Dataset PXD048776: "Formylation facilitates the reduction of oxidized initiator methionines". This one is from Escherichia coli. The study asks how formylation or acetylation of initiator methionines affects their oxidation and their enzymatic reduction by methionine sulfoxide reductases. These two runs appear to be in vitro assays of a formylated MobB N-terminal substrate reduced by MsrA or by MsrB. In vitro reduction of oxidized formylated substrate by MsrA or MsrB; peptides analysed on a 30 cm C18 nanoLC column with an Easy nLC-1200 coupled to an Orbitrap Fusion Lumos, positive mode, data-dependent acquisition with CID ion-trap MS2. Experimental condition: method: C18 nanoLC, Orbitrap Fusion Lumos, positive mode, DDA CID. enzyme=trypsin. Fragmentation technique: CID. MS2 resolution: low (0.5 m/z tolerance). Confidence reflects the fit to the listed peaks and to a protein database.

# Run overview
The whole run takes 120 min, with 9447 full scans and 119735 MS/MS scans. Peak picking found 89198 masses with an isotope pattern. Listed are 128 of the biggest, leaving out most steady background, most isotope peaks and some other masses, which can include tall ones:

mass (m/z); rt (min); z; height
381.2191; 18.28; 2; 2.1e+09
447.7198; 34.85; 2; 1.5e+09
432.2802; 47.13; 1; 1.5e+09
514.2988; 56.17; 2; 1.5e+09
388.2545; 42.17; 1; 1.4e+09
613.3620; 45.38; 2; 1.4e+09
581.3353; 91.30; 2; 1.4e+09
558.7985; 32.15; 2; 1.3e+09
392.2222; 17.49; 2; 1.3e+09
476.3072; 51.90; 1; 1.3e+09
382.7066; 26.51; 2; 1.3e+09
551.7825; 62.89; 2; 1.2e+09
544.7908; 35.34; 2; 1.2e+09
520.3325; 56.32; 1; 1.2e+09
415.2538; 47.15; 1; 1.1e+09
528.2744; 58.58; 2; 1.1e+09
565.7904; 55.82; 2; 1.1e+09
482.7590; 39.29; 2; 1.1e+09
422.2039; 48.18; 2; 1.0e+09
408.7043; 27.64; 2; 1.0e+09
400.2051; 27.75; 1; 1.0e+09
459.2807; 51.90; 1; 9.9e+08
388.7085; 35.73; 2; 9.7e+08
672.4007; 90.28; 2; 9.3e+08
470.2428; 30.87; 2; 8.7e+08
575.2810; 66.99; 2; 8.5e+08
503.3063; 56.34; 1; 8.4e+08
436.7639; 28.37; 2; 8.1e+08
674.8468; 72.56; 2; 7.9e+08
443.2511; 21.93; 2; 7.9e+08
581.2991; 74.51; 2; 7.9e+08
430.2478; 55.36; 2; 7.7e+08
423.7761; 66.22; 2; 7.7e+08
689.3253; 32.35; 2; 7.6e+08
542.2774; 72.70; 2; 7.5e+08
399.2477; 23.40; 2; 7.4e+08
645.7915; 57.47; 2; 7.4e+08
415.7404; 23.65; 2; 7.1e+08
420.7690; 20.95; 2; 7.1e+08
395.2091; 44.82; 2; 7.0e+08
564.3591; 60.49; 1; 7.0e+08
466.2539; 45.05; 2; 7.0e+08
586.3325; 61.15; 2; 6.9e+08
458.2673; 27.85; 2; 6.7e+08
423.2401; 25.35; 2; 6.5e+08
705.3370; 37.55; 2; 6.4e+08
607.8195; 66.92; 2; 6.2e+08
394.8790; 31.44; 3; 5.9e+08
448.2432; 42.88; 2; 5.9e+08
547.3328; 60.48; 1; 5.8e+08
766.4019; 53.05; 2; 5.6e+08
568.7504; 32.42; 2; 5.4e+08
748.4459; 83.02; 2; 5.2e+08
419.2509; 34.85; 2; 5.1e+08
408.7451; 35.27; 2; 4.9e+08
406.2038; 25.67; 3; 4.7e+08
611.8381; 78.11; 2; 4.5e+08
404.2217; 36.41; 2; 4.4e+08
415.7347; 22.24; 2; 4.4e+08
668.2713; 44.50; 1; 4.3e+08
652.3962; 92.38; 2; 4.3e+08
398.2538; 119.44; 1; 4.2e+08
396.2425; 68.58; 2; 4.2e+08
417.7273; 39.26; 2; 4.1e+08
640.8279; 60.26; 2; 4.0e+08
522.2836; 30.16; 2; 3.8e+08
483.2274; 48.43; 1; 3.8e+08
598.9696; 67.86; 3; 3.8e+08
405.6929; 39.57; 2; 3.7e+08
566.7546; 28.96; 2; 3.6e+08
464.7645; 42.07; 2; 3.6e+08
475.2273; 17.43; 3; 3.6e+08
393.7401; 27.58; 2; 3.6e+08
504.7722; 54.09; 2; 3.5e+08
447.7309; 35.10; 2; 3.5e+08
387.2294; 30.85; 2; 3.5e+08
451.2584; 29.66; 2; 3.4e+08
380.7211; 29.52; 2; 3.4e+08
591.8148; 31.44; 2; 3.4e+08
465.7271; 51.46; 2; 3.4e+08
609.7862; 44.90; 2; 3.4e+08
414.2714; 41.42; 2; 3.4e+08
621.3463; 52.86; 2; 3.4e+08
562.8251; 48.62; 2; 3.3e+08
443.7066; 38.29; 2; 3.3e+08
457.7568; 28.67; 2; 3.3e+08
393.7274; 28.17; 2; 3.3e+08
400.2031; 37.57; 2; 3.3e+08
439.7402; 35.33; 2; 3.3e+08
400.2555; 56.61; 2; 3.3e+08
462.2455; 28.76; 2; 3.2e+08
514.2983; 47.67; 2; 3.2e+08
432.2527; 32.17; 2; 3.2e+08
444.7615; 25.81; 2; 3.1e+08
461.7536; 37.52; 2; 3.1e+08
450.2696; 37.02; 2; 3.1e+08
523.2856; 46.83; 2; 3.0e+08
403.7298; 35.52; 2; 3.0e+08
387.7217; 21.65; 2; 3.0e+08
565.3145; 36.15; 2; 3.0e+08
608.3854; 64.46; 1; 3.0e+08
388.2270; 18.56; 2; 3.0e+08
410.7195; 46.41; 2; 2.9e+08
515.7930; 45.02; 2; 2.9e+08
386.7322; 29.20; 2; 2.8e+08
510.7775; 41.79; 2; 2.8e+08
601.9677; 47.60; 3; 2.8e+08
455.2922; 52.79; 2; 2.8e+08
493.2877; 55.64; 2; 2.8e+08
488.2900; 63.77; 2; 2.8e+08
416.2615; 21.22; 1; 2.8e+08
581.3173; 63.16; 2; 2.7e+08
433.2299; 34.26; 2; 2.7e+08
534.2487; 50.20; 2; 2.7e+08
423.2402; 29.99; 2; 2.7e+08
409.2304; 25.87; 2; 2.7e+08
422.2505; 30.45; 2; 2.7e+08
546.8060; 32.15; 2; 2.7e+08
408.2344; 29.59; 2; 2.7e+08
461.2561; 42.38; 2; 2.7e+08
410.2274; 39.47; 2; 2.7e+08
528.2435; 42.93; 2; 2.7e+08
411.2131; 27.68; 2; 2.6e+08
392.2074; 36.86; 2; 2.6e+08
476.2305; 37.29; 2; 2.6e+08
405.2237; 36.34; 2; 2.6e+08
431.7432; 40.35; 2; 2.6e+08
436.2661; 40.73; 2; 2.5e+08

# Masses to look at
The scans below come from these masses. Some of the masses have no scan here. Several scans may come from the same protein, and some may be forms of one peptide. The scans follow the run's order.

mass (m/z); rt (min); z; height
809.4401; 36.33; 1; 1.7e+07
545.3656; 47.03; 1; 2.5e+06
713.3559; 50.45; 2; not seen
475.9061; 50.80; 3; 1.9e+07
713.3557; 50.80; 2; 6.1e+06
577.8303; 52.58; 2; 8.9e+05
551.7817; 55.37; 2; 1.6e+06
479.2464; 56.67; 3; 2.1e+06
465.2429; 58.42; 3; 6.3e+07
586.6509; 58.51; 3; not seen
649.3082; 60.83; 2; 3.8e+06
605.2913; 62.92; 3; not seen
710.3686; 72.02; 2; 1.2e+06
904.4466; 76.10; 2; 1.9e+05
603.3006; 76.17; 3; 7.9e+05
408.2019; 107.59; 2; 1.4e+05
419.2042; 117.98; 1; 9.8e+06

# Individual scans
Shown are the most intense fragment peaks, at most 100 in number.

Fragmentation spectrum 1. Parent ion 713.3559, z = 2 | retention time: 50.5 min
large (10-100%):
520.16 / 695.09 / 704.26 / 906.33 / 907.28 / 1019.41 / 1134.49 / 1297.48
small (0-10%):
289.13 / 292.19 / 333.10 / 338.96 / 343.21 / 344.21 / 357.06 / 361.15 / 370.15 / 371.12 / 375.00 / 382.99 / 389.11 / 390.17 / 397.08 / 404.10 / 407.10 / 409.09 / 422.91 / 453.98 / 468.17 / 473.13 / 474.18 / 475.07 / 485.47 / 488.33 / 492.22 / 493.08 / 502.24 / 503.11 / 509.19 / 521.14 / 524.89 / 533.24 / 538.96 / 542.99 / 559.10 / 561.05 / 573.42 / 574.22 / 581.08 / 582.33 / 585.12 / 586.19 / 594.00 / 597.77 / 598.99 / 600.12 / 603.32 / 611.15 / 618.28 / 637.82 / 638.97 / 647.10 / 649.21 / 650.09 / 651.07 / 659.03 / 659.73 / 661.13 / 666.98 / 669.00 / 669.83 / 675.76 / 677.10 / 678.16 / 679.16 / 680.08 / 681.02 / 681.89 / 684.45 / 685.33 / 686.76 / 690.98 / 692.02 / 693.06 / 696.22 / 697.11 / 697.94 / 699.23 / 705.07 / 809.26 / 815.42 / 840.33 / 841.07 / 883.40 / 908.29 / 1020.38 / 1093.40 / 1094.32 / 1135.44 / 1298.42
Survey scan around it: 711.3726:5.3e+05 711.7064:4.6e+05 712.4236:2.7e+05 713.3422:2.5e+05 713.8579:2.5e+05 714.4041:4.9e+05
Sequence: KYDIPVVM(+31.99)DSAR (90%)
Protein: Tryptophanase (tnaA, P0A853)
Peaks accounted for: 333.10 y3, 611.15 y5, 809.26 y7, 906.33 y8, 1019.41 y9, 1134.49 y10, 1297.48 y11, 292.19 b2, 407.10 b3, 520.16 b4, 815.42 b7, 1093.40 b9, 389.11 b3-H2O, 502.24 b4-H2O, 699.23 b6-NH3, 492.22 a4, 704.26 p-H2O^2, 521.14 b4+i, 907.28 y8+i, 1020.38 y9+i, 1094.32 b9+i, 1135.44 y10+i, 1298.42 y11+i

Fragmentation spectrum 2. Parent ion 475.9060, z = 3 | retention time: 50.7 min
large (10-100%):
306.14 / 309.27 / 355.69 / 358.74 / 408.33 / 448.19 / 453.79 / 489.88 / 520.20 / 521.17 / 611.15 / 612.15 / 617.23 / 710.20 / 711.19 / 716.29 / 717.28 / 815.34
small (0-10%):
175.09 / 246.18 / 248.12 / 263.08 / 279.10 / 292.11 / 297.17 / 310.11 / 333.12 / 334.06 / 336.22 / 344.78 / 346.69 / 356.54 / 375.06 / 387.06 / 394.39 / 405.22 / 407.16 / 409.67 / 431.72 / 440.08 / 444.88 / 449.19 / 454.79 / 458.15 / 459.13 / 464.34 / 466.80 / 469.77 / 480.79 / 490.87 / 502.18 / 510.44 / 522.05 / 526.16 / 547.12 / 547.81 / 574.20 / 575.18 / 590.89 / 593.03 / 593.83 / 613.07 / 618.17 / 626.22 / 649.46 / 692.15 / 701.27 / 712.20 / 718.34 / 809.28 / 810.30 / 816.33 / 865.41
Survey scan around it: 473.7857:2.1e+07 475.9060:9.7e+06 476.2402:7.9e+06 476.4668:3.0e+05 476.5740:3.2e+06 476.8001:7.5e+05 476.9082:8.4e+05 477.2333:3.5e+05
The same neutral mass as scan 1, at another charge and at about the same time. Shared peaks include scan 1's b4, b7, y3, y5 and y7.
Sequence: KYDIPVVM(+31.99)DSAR (90%)
Protein: Tryptophanase (tnaA, P0A853)
Peaks accounted for: 246.18 y2, 333.12 y3, 448.19 y4, 611.15 y5, 306.14 y5^2, 710.20 y6, 355.69 y6^2, 809.28 y7, 453.79 y8^2, 520.20 b4, 617.23 b5, 309.27 b5^2, 716.29 b6, 358.74 b6^2, 815.34 b7, 408.33 b7^2, 489.88 b8^2, 547.12 b9^2, 590.89 b10^2, 449.19 y4+i, 521.17 b4+i, 612.15 y5+i, 618.17 b5+i, 711.19 y6+i, 717.28 b6+i, 810.30 y7+i, 816.33 b7+i

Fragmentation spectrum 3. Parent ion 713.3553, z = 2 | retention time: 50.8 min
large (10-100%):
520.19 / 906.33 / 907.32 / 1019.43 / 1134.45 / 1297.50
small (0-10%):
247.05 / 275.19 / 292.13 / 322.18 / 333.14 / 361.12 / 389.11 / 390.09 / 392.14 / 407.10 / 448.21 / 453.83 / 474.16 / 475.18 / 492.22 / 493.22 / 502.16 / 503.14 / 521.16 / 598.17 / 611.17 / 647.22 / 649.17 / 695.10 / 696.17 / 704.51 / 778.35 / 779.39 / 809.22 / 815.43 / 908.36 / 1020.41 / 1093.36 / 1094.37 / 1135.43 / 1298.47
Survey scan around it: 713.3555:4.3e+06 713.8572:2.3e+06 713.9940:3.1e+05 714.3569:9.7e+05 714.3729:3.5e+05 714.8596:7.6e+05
The same neutral mass as scan 2, in a different charge state and at about the same time. The peaks in common include that scan's b4, b7, y3, y4, y5 and y7.
Sequence: KYDIPVVM(+31.99)DSAR (90%)
Protein: Tryptophanase (tnaA, P0A853)
Peaks accounted for: 333.14 y3, 448.21 y4, 611.17 y5, 809.22 y7, 906.33 y8, 1019.43 y9, 1134.45 y10, 1297.50 y11, 649.17 y11^2, 292.13 b2, 407.10 b3, 520.19 b4, 815.43 b7, 1093.36 b9, 389.11 b3-H2O, 502.16 b4-H2O, 492.22 a4, 704.51 p-H2O^2, 521.16 b4+i, 907.32 y8+i, 1020.41 y9+i, 1094.37 b9+i, 1135.43 y10+i, 1298.47 y11+i

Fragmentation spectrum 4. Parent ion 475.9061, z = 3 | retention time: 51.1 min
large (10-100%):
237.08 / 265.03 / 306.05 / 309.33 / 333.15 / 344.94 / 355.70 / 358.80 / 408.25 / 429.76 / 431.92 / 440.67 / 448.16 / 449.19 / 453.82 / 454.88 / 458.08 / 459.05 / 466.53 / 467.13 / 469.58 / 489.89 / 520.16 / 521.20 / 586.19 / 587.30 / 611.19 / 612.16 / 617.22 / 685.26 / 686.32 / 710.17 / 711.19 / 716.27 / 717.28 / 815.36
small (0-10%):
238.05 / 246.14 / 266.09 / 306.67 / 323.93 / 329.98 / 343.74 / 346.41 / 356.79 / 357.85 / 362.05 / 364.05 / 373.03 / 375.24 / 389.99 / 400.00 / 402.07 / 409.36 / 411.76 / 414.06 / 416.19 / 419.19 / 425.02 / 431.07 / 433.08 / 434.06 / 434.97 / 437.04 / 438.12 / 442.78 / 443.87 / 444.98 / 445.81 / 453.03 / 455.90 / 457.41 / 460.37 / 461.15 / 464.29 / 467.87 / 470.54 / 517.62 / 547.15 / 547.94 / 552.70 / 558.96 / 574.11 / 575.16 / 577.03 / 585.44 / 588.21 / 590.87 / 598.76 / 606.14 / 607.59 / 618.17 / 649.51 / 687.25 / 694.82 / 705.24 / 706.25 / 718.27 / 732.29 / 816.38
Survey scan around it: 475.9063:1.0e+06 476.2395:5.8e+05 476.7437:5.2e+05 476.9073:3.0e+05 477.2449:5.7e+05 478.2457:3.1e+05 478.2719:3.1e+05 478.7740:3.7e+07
Same precursor as scan 2 and at about the same time. The peaks in common include scan 2's y2, y3, y4, y5, y5^2, y6, y6^2 and y8^2.
Sequence: KYDIPVVM(+31.99)DSAR (90%)
Protein: Tryptophanase (tnaA, P0A853)
Peaks accounted for: 246.14 y2, 333.15 y3, 448.16 y4, 611.19 y5, 306.05 y5^2, 710.17 y6, 355.70 y6^2, 453.82 y8^2, 520.16 b4, 617.22 b5, 309.33 b5^2, 716.27 b6, 358.80 b6^2, 815.36 b7, 408.25 b7^2, 489.89 b8^2, 449.19 y4+i, 521.20 b4+i, 612.16 y5+i, 618.17 b5+i, 711.19 y6+i, 717.28 b6+i, 816.38 b7+i

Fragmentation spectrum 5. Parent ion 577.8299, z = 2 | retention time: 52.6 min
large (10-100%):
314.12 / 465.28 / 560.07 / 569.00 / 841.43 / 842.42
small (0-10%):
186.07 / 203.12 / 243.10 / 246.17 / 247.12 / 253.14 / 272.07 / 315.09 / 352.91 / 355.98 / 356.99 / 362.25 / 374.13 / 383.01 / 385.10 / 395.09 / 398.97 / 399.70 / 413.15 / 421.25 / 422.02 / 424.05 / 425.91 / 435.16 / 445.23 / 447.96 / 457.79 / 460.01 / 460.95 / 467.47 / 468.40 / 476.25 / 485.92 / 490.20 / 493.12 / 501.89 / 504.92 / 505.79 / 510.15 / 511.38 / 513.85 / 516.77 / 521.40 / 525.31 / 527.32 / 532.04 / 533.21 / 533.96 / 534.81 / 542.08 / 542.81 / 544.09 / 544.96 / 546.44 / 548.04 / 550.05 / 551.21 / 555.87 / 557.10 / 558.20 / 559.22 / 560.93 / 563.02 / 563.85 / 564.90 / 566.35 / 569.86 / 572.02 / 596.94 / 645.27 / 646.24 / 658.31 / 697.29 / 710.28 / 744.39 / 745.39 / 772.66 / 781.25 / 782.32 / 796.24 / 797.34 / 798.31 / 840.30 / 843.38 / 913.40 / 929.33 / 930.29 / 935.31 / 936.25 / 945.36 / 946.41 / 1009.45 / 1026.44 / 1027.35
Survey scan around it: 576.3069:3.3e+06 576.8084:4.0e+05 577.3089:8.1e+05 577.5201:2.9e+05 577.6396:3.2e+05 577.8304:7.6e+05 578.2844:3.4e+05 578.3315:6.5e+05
Sequence: AGGQPVSLANLK (99%)
Protein: Tryptophanase (tnaA, P0A853)
Peaks accounted for: 374.13 y3, 445.23 y4, 645.27 y6, 841.43 y8, 421.25 y8^2, 513.85 y10^2, 186.07 b3, 314.12 b4, 510.15 b6, 569.00 p-H2O^2, 646.24 y6+i, 842.42 y8+i

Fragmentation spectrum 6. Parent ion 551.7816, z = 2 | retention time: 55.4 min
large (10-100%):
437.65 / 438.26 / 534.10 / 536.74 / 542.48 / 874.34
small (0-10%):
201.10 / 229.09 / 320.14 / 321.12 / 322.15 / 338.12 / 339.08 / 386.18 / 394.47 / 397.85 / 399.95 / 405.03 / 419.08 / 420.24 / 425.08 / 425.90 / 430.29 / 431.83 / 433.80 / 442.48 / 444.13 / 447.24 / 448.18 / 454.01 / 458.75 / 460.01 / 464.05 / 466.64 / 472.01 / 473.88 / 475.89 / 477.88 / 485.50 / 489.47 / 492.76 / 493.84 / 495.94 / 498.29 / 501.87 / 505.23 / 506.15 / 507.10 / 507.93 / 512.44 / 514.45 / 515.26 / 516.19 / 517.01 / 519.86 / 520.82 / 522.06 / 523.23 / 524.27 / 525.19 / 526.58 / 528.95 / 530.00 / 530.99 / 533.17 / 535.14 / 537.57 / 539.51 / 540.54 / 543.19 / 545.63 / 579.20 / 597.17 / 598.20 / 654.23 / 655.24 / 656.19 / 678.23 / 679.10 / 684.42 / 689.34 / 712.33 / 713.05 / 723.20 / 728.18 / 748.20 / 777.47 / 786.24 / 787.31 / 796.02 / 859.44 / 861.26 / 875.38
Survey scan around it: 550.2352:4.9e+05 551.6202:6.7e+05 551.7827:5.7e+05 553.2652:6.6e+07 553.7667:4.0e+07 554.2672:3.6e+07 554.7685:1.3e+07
Sequence: DIPVVMDSAR (99%)
Protein: Tryptophanase (tnaA, P0A853)
Peaks accounted for: 448.18 y4, 579.20 y5, 678.23 y6, 874.34 y8, 437.65 y8^2, 425.08 b4, 524.27 b5, 655.24 b6, 201.10 a2, 542.48 p-H2O^2, 525.19 b5+i, 656.19 b6+i, 679.10 y6+i, 875.38 y8+i

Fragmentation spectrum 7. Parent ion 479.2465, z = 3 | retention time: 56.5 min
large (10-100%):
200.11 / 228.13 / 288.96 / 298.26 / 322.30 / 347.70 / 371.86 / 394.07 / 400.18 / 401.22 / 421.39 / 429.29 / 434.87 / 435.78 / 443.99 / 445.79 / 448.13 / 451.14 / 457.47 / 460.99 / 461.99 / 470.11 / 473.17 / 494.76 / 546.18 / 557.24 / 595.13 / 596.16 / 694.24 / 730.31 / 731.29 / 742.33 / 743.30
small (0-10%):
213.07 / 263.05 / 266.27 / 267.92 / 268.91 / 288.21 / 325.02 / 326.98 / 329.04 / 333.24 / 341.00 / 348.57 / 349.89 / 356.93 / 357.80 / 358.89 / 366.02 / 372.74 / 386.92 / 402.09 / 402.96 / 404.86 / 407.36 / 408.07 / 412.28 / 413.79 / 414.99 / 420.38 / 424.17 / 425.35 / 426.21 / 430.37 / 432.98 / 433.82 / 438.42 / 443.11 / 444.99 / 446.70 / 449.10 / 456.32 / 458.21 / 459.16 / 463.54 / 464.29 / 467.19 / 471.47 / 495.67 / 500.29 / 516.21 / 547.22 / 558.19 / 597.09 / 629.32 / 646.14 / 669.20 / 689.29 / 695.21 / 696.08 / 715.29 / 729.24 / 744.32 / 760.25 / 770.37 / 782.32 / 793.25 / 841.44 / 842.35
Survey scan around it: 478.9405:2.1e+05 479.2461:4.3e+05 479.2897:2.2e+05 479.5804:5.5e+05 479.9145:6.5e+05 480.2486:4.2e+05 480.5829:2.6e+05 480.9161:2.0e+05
Sequence: (+26.02)-KYDIPVVM(+15.99)DSAR (65%)
Protein: Tryptophanase (tnaA, P0A853), if the peptide is right
Peaks accounted for: 448.13 y4, 595.13 y5, 298.26 y5^2, 694.24 y6, 347.70 y6^2, 793.25 y7, 445.79 y8^2, 546.18 b4, 322.30 b5^2, 742.33 b6, 371.86 b6^2, 841.44 b7, 421.39 b7^2, 494.76 b8^2, 473.17 p-H2O^3, 449.10 y4+i, 547.22 b4+i, 596.16 y5+i, 695.21 y6+i, 743.30 b6+i, 842.35 b7+i

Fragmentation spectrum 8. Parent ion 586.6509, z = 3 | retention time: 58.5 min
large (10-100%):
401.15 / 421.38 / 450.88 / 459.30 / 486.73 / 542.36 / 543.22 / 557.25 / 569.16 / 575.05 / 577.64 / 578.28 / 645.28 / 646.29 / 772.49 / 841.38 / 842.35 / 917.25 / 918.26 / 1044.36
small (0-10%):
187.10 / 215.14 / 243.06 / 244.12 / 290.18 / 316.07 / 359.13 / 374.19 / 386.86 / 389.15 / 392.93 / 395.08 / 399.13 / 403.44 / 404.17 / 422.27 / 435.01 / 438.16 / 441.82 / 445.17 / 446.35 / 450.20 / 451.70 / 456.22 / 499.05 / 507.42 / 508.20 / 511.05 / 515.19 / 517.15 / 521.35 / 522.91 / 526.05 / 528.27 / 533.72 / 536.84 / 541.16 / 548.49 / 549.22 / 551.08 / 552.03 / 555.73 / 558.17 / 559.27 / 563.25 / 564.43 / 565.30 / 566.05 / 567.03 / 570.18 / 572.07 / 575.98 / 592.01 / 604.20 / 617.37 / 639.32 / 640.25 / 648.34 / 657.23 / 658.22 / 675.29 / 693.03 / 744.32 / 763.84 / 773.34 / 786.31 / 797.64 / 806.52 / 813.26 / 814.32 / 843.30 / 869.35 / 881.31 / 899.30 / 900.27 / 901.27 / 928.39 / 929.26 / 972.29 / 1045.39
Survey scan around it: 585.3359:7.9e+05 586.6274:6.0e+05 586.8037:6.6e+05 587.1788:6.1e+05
Compared with scan 5, this peptide measures about 603.29 Da heavier. The peaks in common include scan 5's y3, y4, y6, y8 and y8^2. Shifted by that mass: that scan's b4 to 917.25 (b10 here).
Sequence: TITSNSAGGQPVSLANLK (99%)
Protein: Tryptophanase (tnaA, P0A853)
Peaks accounted for: 374.19 y3, 445.17 y4, 645.28 y6, 744.32 y7, 841.38 y8, 421.38 y8^2, 542.36 y11^2, 578.28 y12^2, 772.49 y16^2, 215.14 b2, 316.07 b3, 517.15 b5, 604.20 b6, 675.29 b7, 917.25 b10, 459.30 b10^2, 557.25 b12^2, 533.72 y11-NH3^2 or y11-H2O^2, 657.23 b14^2 or b7-H2O, 446.35 y4+i, 646.29 y6+i, 842.35 y8+i, 918.26 b10+i

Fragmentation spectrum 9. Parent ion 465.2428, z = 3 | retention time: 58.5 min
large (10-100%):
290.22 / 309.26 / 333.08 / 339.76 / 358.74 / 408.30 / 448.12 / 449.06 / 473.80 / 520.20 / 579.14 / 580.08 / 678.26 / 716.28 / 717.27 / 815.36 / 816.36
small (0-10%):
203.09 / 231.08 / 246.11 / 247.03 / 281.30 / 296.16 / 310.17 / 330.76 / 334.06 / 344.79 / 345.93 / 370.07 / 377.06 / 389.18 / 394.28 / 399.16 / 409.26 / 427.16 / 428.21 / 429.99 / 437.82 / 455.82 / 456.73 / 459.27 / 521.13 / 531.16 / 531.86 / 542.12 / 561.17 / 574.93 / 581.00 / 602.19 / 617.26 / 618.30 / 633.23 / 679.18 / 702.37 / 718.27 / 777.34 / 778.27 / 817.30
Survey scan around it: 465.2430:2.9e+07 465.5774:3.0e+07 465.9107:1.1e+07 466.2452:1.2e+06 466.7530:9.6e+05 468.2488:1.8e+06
Compared with scan 3, the neutral mass is about 31.99 Da lighter. The peaks in common include scan 3's b4, b7, y3 and y4. Shifted by that mass: that scan's y5 to 579.14, y7 to 777.34.
Sequence: KYDIPVVMDSAR (99%)
Protein: Tryptophanase (tnaA, P0A853)
Peaks accounted for: 246.11 y2, 333.08 y3, 448.12 y4, 579.14 y5, 290.22 y5^2, 678.26 y6, 339.76 y6^2, 777.34 y7, 437.82 y8^2, 520.20 b4, 617.26 b5, 309.26 b5^2, 716.28 b6, 358.74 b6^2, 815.36 b7, 408.30 b7^2, 473.80 b8^2, 531.16 b9^2, 574.93 b10^2, 561.17 y5-H2O, 449.06 y4+i, 521.13 b4+i, 580.08 y5+i, 618.30 b5+i, 679.18 y6+i, 717.27 b6+i, 816.36 b7+i

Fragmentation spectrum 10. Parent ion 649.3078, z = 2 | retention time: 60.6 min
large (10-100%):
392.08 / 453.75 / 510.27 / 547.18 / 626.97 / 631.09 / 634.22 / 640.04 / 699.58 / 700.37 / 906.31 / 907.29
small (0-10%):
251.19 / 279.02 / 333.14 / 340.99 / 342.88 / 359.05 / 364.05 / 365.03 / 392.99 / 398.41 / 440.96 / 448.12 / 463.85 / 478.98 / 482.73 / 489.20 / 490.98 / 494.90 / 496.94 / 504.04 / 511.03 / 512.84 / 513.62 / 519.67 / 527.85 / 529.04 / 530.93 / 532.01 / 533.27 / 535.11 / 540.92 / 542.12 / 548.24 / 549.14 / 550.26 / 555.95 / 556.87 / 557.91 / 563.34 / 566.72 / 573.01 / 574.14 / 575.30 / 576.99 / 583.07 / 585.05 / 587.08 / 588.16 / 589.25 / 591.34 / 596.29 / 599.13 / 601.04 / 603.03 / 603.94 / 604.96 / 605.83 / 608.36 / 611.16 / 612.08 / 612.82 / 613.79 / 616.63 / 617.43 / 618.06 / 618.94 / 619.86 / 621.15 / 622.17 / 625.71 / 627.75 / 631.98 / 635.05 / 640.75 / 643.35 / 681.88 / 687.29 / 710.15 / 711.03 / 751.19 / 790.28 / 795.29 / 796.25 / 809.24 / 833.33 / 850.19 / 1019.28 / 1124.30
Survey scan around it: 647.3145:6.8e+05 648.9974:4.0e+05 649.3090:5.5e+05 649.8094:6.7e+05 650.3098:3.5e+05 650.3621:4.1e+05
Against scan 3, the neutral mass is about 128.10 Da lighter. The peaks in common include scan 3's y5 and y8. Moved by the same mass: scan 3's b3 to 279.02 (b2 here), b4 to 392.08 (b3 here), b7 to 687.29 (b6 here).
Sequence: YDIPVVM(+31.99)DSAR (90%)
Protein: Tryptophanase (tnaA, P0A853)
Peaks accounted for: 611.16 y5, 710.15 y6, 906.31 y8, 453.75 y8^2, 510.27 y9^2, 279.02 b2, 392.08 b3, 588.16 b5, 687.29 b6, 364.05 a3, 640.04 p-H2O^2, 392.99 b3+i, 711.03 y6+i, 907.29 y8+i

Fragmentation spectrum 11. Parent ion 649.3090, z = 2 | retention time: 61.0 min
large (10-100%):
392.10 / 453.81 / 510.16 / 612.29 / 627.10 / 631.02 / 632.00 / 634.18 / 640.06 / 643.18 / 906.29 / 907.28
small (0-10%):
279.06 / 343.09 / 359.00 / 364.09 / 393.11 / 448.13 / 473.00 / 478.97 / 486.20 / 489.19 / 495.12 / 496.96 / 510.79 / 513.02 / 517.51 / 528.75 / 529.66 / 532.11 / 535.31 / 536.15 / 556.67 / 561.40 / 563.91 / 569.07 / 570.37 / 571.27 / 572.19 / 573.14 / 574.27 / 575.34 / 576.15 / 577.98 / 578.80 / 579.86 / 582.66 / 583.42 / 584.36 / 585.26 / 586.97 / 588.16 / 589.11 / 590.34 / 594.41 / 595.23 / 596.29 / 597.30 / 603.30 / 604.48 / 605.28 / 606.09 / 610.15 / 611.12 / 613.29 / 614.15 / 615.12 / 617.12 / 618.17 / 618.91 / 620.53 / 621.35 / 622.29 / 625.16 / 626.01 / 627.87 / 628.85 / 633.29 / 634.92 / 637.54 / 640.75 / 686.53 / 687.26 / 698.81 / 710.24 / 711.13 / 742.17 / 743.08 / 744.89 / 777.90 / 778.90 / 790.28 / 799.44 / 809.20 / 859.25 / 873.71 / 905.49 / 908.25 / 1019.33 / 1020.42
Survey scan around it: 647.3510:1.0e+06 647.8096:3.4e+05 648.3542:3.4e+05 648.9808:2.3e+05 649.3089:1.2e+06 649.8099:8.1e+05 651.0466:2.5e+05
The same precursor as scan 10 and at about the same time. Shared peaks include scan 10's b3, b5, b6, y5, y6, y8, y8^2 and y9^2.
Sequence: YDIPVVM(+31.99)DSAR (90%)
Protein: Tryptophanase (tnaA, P0A853)
Peaks accounted for: 448.13 y4, 611.12 y5, 710.24 y6, 809.20 y7, 906.29 y8, 453.81 y8^2, 1019.33 y9, 510.16 y9^2, 279.06 b2, 392.10 b3, 489.19 b4, 588.16 b5, 687.26 b6, 364.09 a3, 640.06 p-H2O^2, 393.11 b3+i, 711.13 y6+i, 907.28 y8+i, 1020.42 y9+i

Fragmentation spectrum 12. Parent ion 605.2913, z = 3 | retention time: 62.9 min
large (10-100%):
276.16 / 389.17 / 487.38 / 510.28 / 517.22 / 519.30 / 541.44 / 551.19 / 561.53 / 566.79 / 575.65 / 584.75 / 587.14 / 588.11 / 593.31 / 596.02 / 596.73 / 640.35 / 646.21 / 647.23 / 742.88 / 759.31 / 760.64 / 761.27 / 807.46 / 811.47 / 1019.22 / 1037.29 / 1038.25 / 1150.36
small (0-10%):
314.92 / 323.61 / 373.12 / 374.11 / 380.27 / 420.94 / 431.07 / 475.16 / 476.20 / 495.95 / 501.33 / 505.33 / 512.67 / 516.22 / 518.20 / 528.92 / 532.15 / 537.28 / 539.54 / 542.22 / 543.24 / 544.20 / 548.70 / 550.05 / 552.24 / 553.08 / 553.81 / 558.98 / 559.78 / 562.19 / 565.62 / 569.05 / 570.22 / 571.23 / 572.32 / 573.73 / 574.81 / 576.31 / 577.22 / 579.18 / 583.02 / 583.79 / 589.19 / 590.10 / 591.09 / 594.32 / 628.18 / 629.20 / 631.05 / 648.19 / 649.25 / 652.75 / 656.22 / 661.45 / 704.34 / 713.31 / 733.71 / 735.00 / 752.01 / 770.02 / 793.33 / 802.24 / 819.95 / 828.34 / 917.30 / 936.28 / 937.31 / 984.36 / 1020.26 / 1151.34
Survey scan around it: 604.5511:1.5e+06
Sequence: EAEYKDW(+31.99)TIEQITR (85%)
Protein: Tryptophanase (tnaA, P0A853)
Peaks accounted for: 276.16 y2, 389.17 y3, 517.22 y4, 646.21 y5, 323.61 y5^2, 759.31 y6, 661.45 y10^2, 742.88 y11^2, 807.46 y12^2, 584.75 b9^2, 649.25 b10^2, 770.02 b12^2, 475.16 b4-H2O, 1037.29 b8-H2O, 519.30 b8-H2O^2, 1150.36 b9-H2O, 575.65 b9-H2O^2, 640.35 b10-H2O^2, 811.47 b13-H2O^2, 593.31 a5, 518.20 y4+i, 647.23 y5+i, 1038.25 b8-H2O+i, 1151.34 b9-H2O+i

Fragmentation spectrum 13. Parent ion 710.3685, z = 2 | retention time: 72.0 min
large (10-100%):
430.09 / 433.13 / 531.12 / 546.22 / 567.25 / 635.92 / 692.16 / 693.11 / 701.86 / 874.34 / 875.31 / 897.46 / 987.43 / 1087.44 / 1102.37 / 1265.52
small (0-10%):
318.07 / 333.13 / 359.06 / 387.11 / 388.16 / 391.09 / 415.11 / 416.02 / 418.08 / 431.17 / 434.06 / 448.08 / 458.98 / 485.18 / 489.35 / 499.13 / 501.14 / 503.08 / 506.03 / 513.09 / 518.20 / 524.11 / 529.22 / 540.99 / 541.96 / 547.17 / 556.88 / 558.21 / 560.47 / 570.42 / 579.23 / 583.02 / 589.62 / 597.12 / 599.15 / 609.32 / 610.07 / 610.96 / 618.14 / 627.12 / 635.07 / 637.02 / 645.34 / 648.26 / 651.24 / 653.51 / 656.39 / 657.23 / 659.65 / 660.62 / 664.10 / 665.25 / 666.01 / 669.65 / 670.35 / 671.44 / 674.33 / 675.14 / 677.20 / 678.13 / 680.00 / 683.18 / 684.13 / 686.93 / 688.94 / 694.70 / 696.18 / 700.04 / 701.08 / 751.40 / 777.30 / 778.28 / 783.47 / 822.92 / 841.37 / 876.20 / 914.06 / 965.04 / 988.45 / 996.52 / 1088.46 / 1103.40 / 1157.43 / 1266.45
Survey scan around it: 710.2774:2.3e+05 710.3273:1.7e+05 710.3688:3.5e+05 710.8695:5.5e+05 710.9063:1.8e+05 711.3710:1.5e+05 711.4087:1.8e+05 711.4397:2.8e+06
Compared with scan 9, the neutral mass is about 26.02 Da heavier. Recurring here: scan 9's y3, y4, y5 and y7. Moved by the same mass: that scan's b4 to 546.22, b7 to 841.37.
Sequence: (+26.02)-KYDIPVVMDSAR (85%)
Protein: Tryptophanase (tnaA, P0A853)
Peaks accounted for: 333.13 y3, 448.08 y4, 579.23 y5, 777.30 y7, 874.34 y8, 987.43 y9, 1102.37 y10, 1265.52 y11, 318.07 b2, 433.13 b3, 546.22 b4, 841.37 b7, 1087.44 b9, 430.09 y4-H2O, 415.11 b3-H2O, 416.02 b3-NH3, 529.22 b4-NH3, 1157.43 b10-NH3, 518.20 a4, 701.08 p-H2O^2, 434.06 b3+i, 547.17 b4+i, 875.31 y8+i, 988.45 y9+i, 1088.46 b9+i, 1103.40 y10+i, 1266.45 y11+i

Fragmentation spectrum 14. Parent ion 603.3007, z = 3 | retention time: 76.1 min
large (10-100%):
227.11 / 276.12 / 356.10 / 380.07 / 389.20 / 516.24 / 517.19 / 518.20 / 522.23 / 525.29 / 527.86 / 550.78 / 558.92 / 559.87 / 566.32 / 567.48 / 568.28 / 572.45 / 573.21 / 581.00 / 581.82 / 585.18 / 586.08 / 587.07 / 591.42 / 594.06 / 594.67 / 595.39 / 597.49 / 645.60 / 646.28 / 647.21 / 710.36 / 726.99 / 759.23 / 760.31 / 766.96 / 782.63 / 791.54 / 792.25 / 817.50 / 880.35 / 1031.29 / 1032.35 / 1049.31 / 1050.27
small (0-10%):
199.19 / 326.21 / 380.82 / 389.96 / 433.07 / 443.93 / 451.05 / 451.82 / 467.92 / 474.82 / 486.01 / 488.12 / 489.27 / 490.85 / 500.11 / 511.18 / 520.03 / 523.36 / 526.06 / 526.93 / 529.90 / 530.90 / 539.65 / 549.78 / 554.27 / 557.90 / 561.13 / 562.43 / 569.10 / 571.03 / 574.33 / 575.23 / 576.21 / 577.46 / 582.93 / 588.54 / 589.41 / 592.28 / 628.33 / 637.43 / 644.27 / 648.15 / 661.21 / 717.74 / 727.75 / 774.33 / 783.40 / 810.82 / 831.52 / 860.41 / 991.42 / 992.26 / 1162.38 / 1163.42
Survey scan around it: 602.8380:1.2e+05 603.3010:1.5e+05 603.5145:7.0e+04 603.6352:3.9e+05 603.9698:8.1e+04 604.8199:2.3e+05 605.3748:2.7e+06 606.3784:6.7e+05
Compared with scan 12, the neutral mass is about 5.97 Da lighter. The peaks in common include that scan's y2, y3, y4, y5 and y6. Shifted by that mass, divided by the ion's charge: that scan's b9^2 to 581.82, b12^2 to 766.96.
Sequence: (+26.02)-EAEYKDWTIEQITR (80%)
Protein: Tryptophanase (tnaA, P0A853), if the peptide is right
Peaks accounted for: 276.12 y2, 389.20 y3, 517.19 y4, 646.28 y5, 759.23 y6, 860.41 y7, 726.99 y11^2, 791.54 y12^2, 227.11 b2, 356.10 b3, 474.82 b7^2, 1049.31 b8, 525.29 b8^2, 1162.38 b9, 581.82 b9^2, 710.36 b11^2, 766.96 b12^2, 817.50 b13^2, 628.33 y5-H2O, 717.74 y11-H2O^2, 516.24 b8-H2O^2, 597.49 p-H2O^3, 518.20 y4+i, 760.31 y6+i, 1050.27 b8+i, 1163.42 b9+i

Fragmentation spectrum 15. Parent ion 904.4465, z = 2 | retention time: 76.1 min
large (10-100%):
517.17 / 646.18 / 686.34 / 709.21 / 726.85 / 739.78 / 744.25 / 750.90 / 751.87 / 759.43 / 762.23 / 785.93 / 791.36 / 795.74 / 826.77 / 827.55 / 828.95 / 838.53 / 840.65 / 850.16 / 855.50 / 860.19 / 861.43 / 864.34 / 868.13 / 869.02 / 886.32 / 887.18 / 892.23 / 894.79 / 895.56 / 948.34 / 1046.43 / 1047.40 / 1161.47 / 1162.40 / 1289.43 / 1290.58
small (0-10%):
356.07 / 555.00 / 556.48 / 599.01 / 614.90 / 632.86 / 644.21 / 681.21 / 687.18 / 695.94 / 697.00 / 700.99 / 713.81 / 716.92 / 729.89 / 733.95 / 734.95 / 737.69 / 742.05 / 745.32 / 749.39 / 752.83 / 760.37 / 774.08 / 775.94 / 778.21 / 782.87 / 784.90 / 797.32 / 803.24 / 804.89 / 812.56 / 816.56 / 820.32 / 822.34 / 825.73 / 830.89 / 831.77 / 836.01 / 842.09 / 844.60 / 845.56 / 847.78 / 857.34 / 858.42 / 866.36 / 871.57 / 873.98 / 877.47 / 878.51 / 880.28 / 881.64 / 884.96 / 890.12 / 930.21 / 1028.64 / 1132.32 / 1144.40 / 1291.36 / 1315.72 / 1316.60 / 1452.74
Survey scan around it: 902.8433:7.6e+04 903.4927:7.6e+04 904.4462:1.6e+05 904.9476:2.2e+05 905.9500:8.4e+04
Against scan 12, this peptide measures about 5.97 Da lighter. Shared peaks include that scan's y4, y5 and y6.
Sequence: (+26.02)-EAEYKDWTIEQITR (85%)
Protein: Tryptophanase (tnaA, P0A853)
Peaks accounted for: 517.17 y4, 646.18 y5, 759.43 y6, 860.19 y7, 1046.43 y8, 1161.47 y9, 1289.43 y10, 1452.74 y11, 726.85 y11^2, 791.36 y12^2, 826.77 y13^2, 356.07 b3, 762.23 b6, 948.34 b7, 744.25 b6-H2O, 930.21 b7-H2O, 895.56 p-H2O^2, 760.37 y6+i, 1047.40 y8+i, 1290.58 y10+i

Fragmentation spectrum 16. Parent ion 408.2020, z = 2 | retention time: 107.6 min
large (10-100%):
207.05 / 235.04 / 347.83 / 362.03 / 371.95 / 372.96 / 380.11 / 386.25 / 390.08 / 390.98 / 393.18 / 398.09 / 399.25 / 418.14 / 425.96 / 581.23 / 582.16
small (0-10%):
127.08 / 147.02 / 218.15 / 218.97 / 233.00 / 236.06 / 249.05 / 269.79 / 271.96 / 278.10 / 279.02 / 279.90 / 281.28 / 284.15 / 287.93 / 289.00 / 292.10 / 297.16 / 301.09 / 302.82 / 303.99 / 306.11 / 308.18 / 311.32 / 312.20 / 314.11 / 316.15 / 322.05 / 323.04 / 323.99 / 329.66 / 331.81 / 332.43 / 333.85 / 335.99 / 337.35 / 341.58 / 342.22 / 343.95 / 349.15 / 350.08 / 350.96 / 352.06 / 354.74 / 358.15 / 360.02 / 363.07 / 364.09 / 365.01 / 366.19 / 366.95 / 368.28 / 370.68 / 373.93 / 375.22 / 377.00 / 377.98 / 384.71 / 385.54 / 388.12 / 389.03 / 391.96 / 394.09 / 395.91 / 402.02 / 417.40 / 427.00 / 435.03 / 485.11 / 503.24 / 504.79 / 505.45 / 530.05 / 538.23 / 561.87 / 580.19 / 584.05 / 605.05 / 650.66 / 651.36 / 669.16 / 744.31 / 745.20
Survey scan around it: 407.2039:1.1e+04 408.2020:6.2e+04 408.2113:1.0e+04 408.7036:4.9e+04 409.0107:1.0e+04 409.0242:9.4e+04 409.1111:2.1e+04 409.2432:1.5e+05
Sequence: AM(+31.99)YSIAK (90%)
Protein: Tryptophanase (tnaA, P0A853)
Peaks accounted for: 147.02 y1, 218.15 y2, 418.14 y4, 581.23 y5, 744.31 y6, 372.96 y6^2, 235.04 b2, 398.09 b3, 485.11 b4, 669.16 b6, 380.11 b3-H2O, 580.19 b5-H2O, 207.05 a2, 399.25 p-H2O^2, 582.16 y5+i, 745.20 y6+i

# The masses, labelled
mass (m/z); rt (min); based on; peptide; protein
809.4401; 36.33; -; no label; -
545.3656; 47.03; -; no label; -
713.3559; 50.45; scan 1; KYDIPVVM(+31.99)DSAR; tnaA
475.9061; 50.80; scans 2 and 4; KYDIPVVM(+31.99)DSAR; tnaA
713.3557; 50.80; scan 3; KYDIPVVM(+31.99)DSAR; tnaA
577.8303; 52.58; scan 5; AGGQPVSLANLK; tnaA
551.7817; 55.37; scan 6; DIPVVMDSAR; tnaA
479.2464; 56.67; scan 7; (+26.02)-KYDIPVVM(+15.99)DSAR (uncertain); tnaA, if the peptide is right
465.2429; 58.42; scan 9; KYDIPVVMDSAR; tnaA
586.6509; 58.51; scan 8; TITSNSAGGQPVSLANLK; tnaA
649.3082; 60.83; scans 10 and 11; YDIPVVM(+31.99)DSAR; tnaA
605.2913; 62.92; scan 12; EAEYKDW(+31.99)TIEQITR; tnaA
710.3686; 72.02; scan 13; (+26.02)-KYDIPVVMDSAR; tnaA
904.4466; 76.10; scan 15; (+26.02)-EAEYKDWTIEQITR; tnaA
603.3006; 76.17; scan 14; (+26.02)-EAEYKDWTIEQITR (uncertain); tnaA, if the peptide is right
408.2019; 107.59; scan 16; AM(+31.99)YSIAK; tnaA
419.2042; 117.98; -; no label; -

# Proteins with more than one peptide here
- Scans 1, 2, 3, 4, 5, 6, 8, 9, 10, 11, 12, 13, 15 and 16: 7 peptides of Tryptophanase (tnaA, P0A853). These scans cover residues 194-230 and 242-255 of its 471 residues. Scans 7 and 14 may belong here too.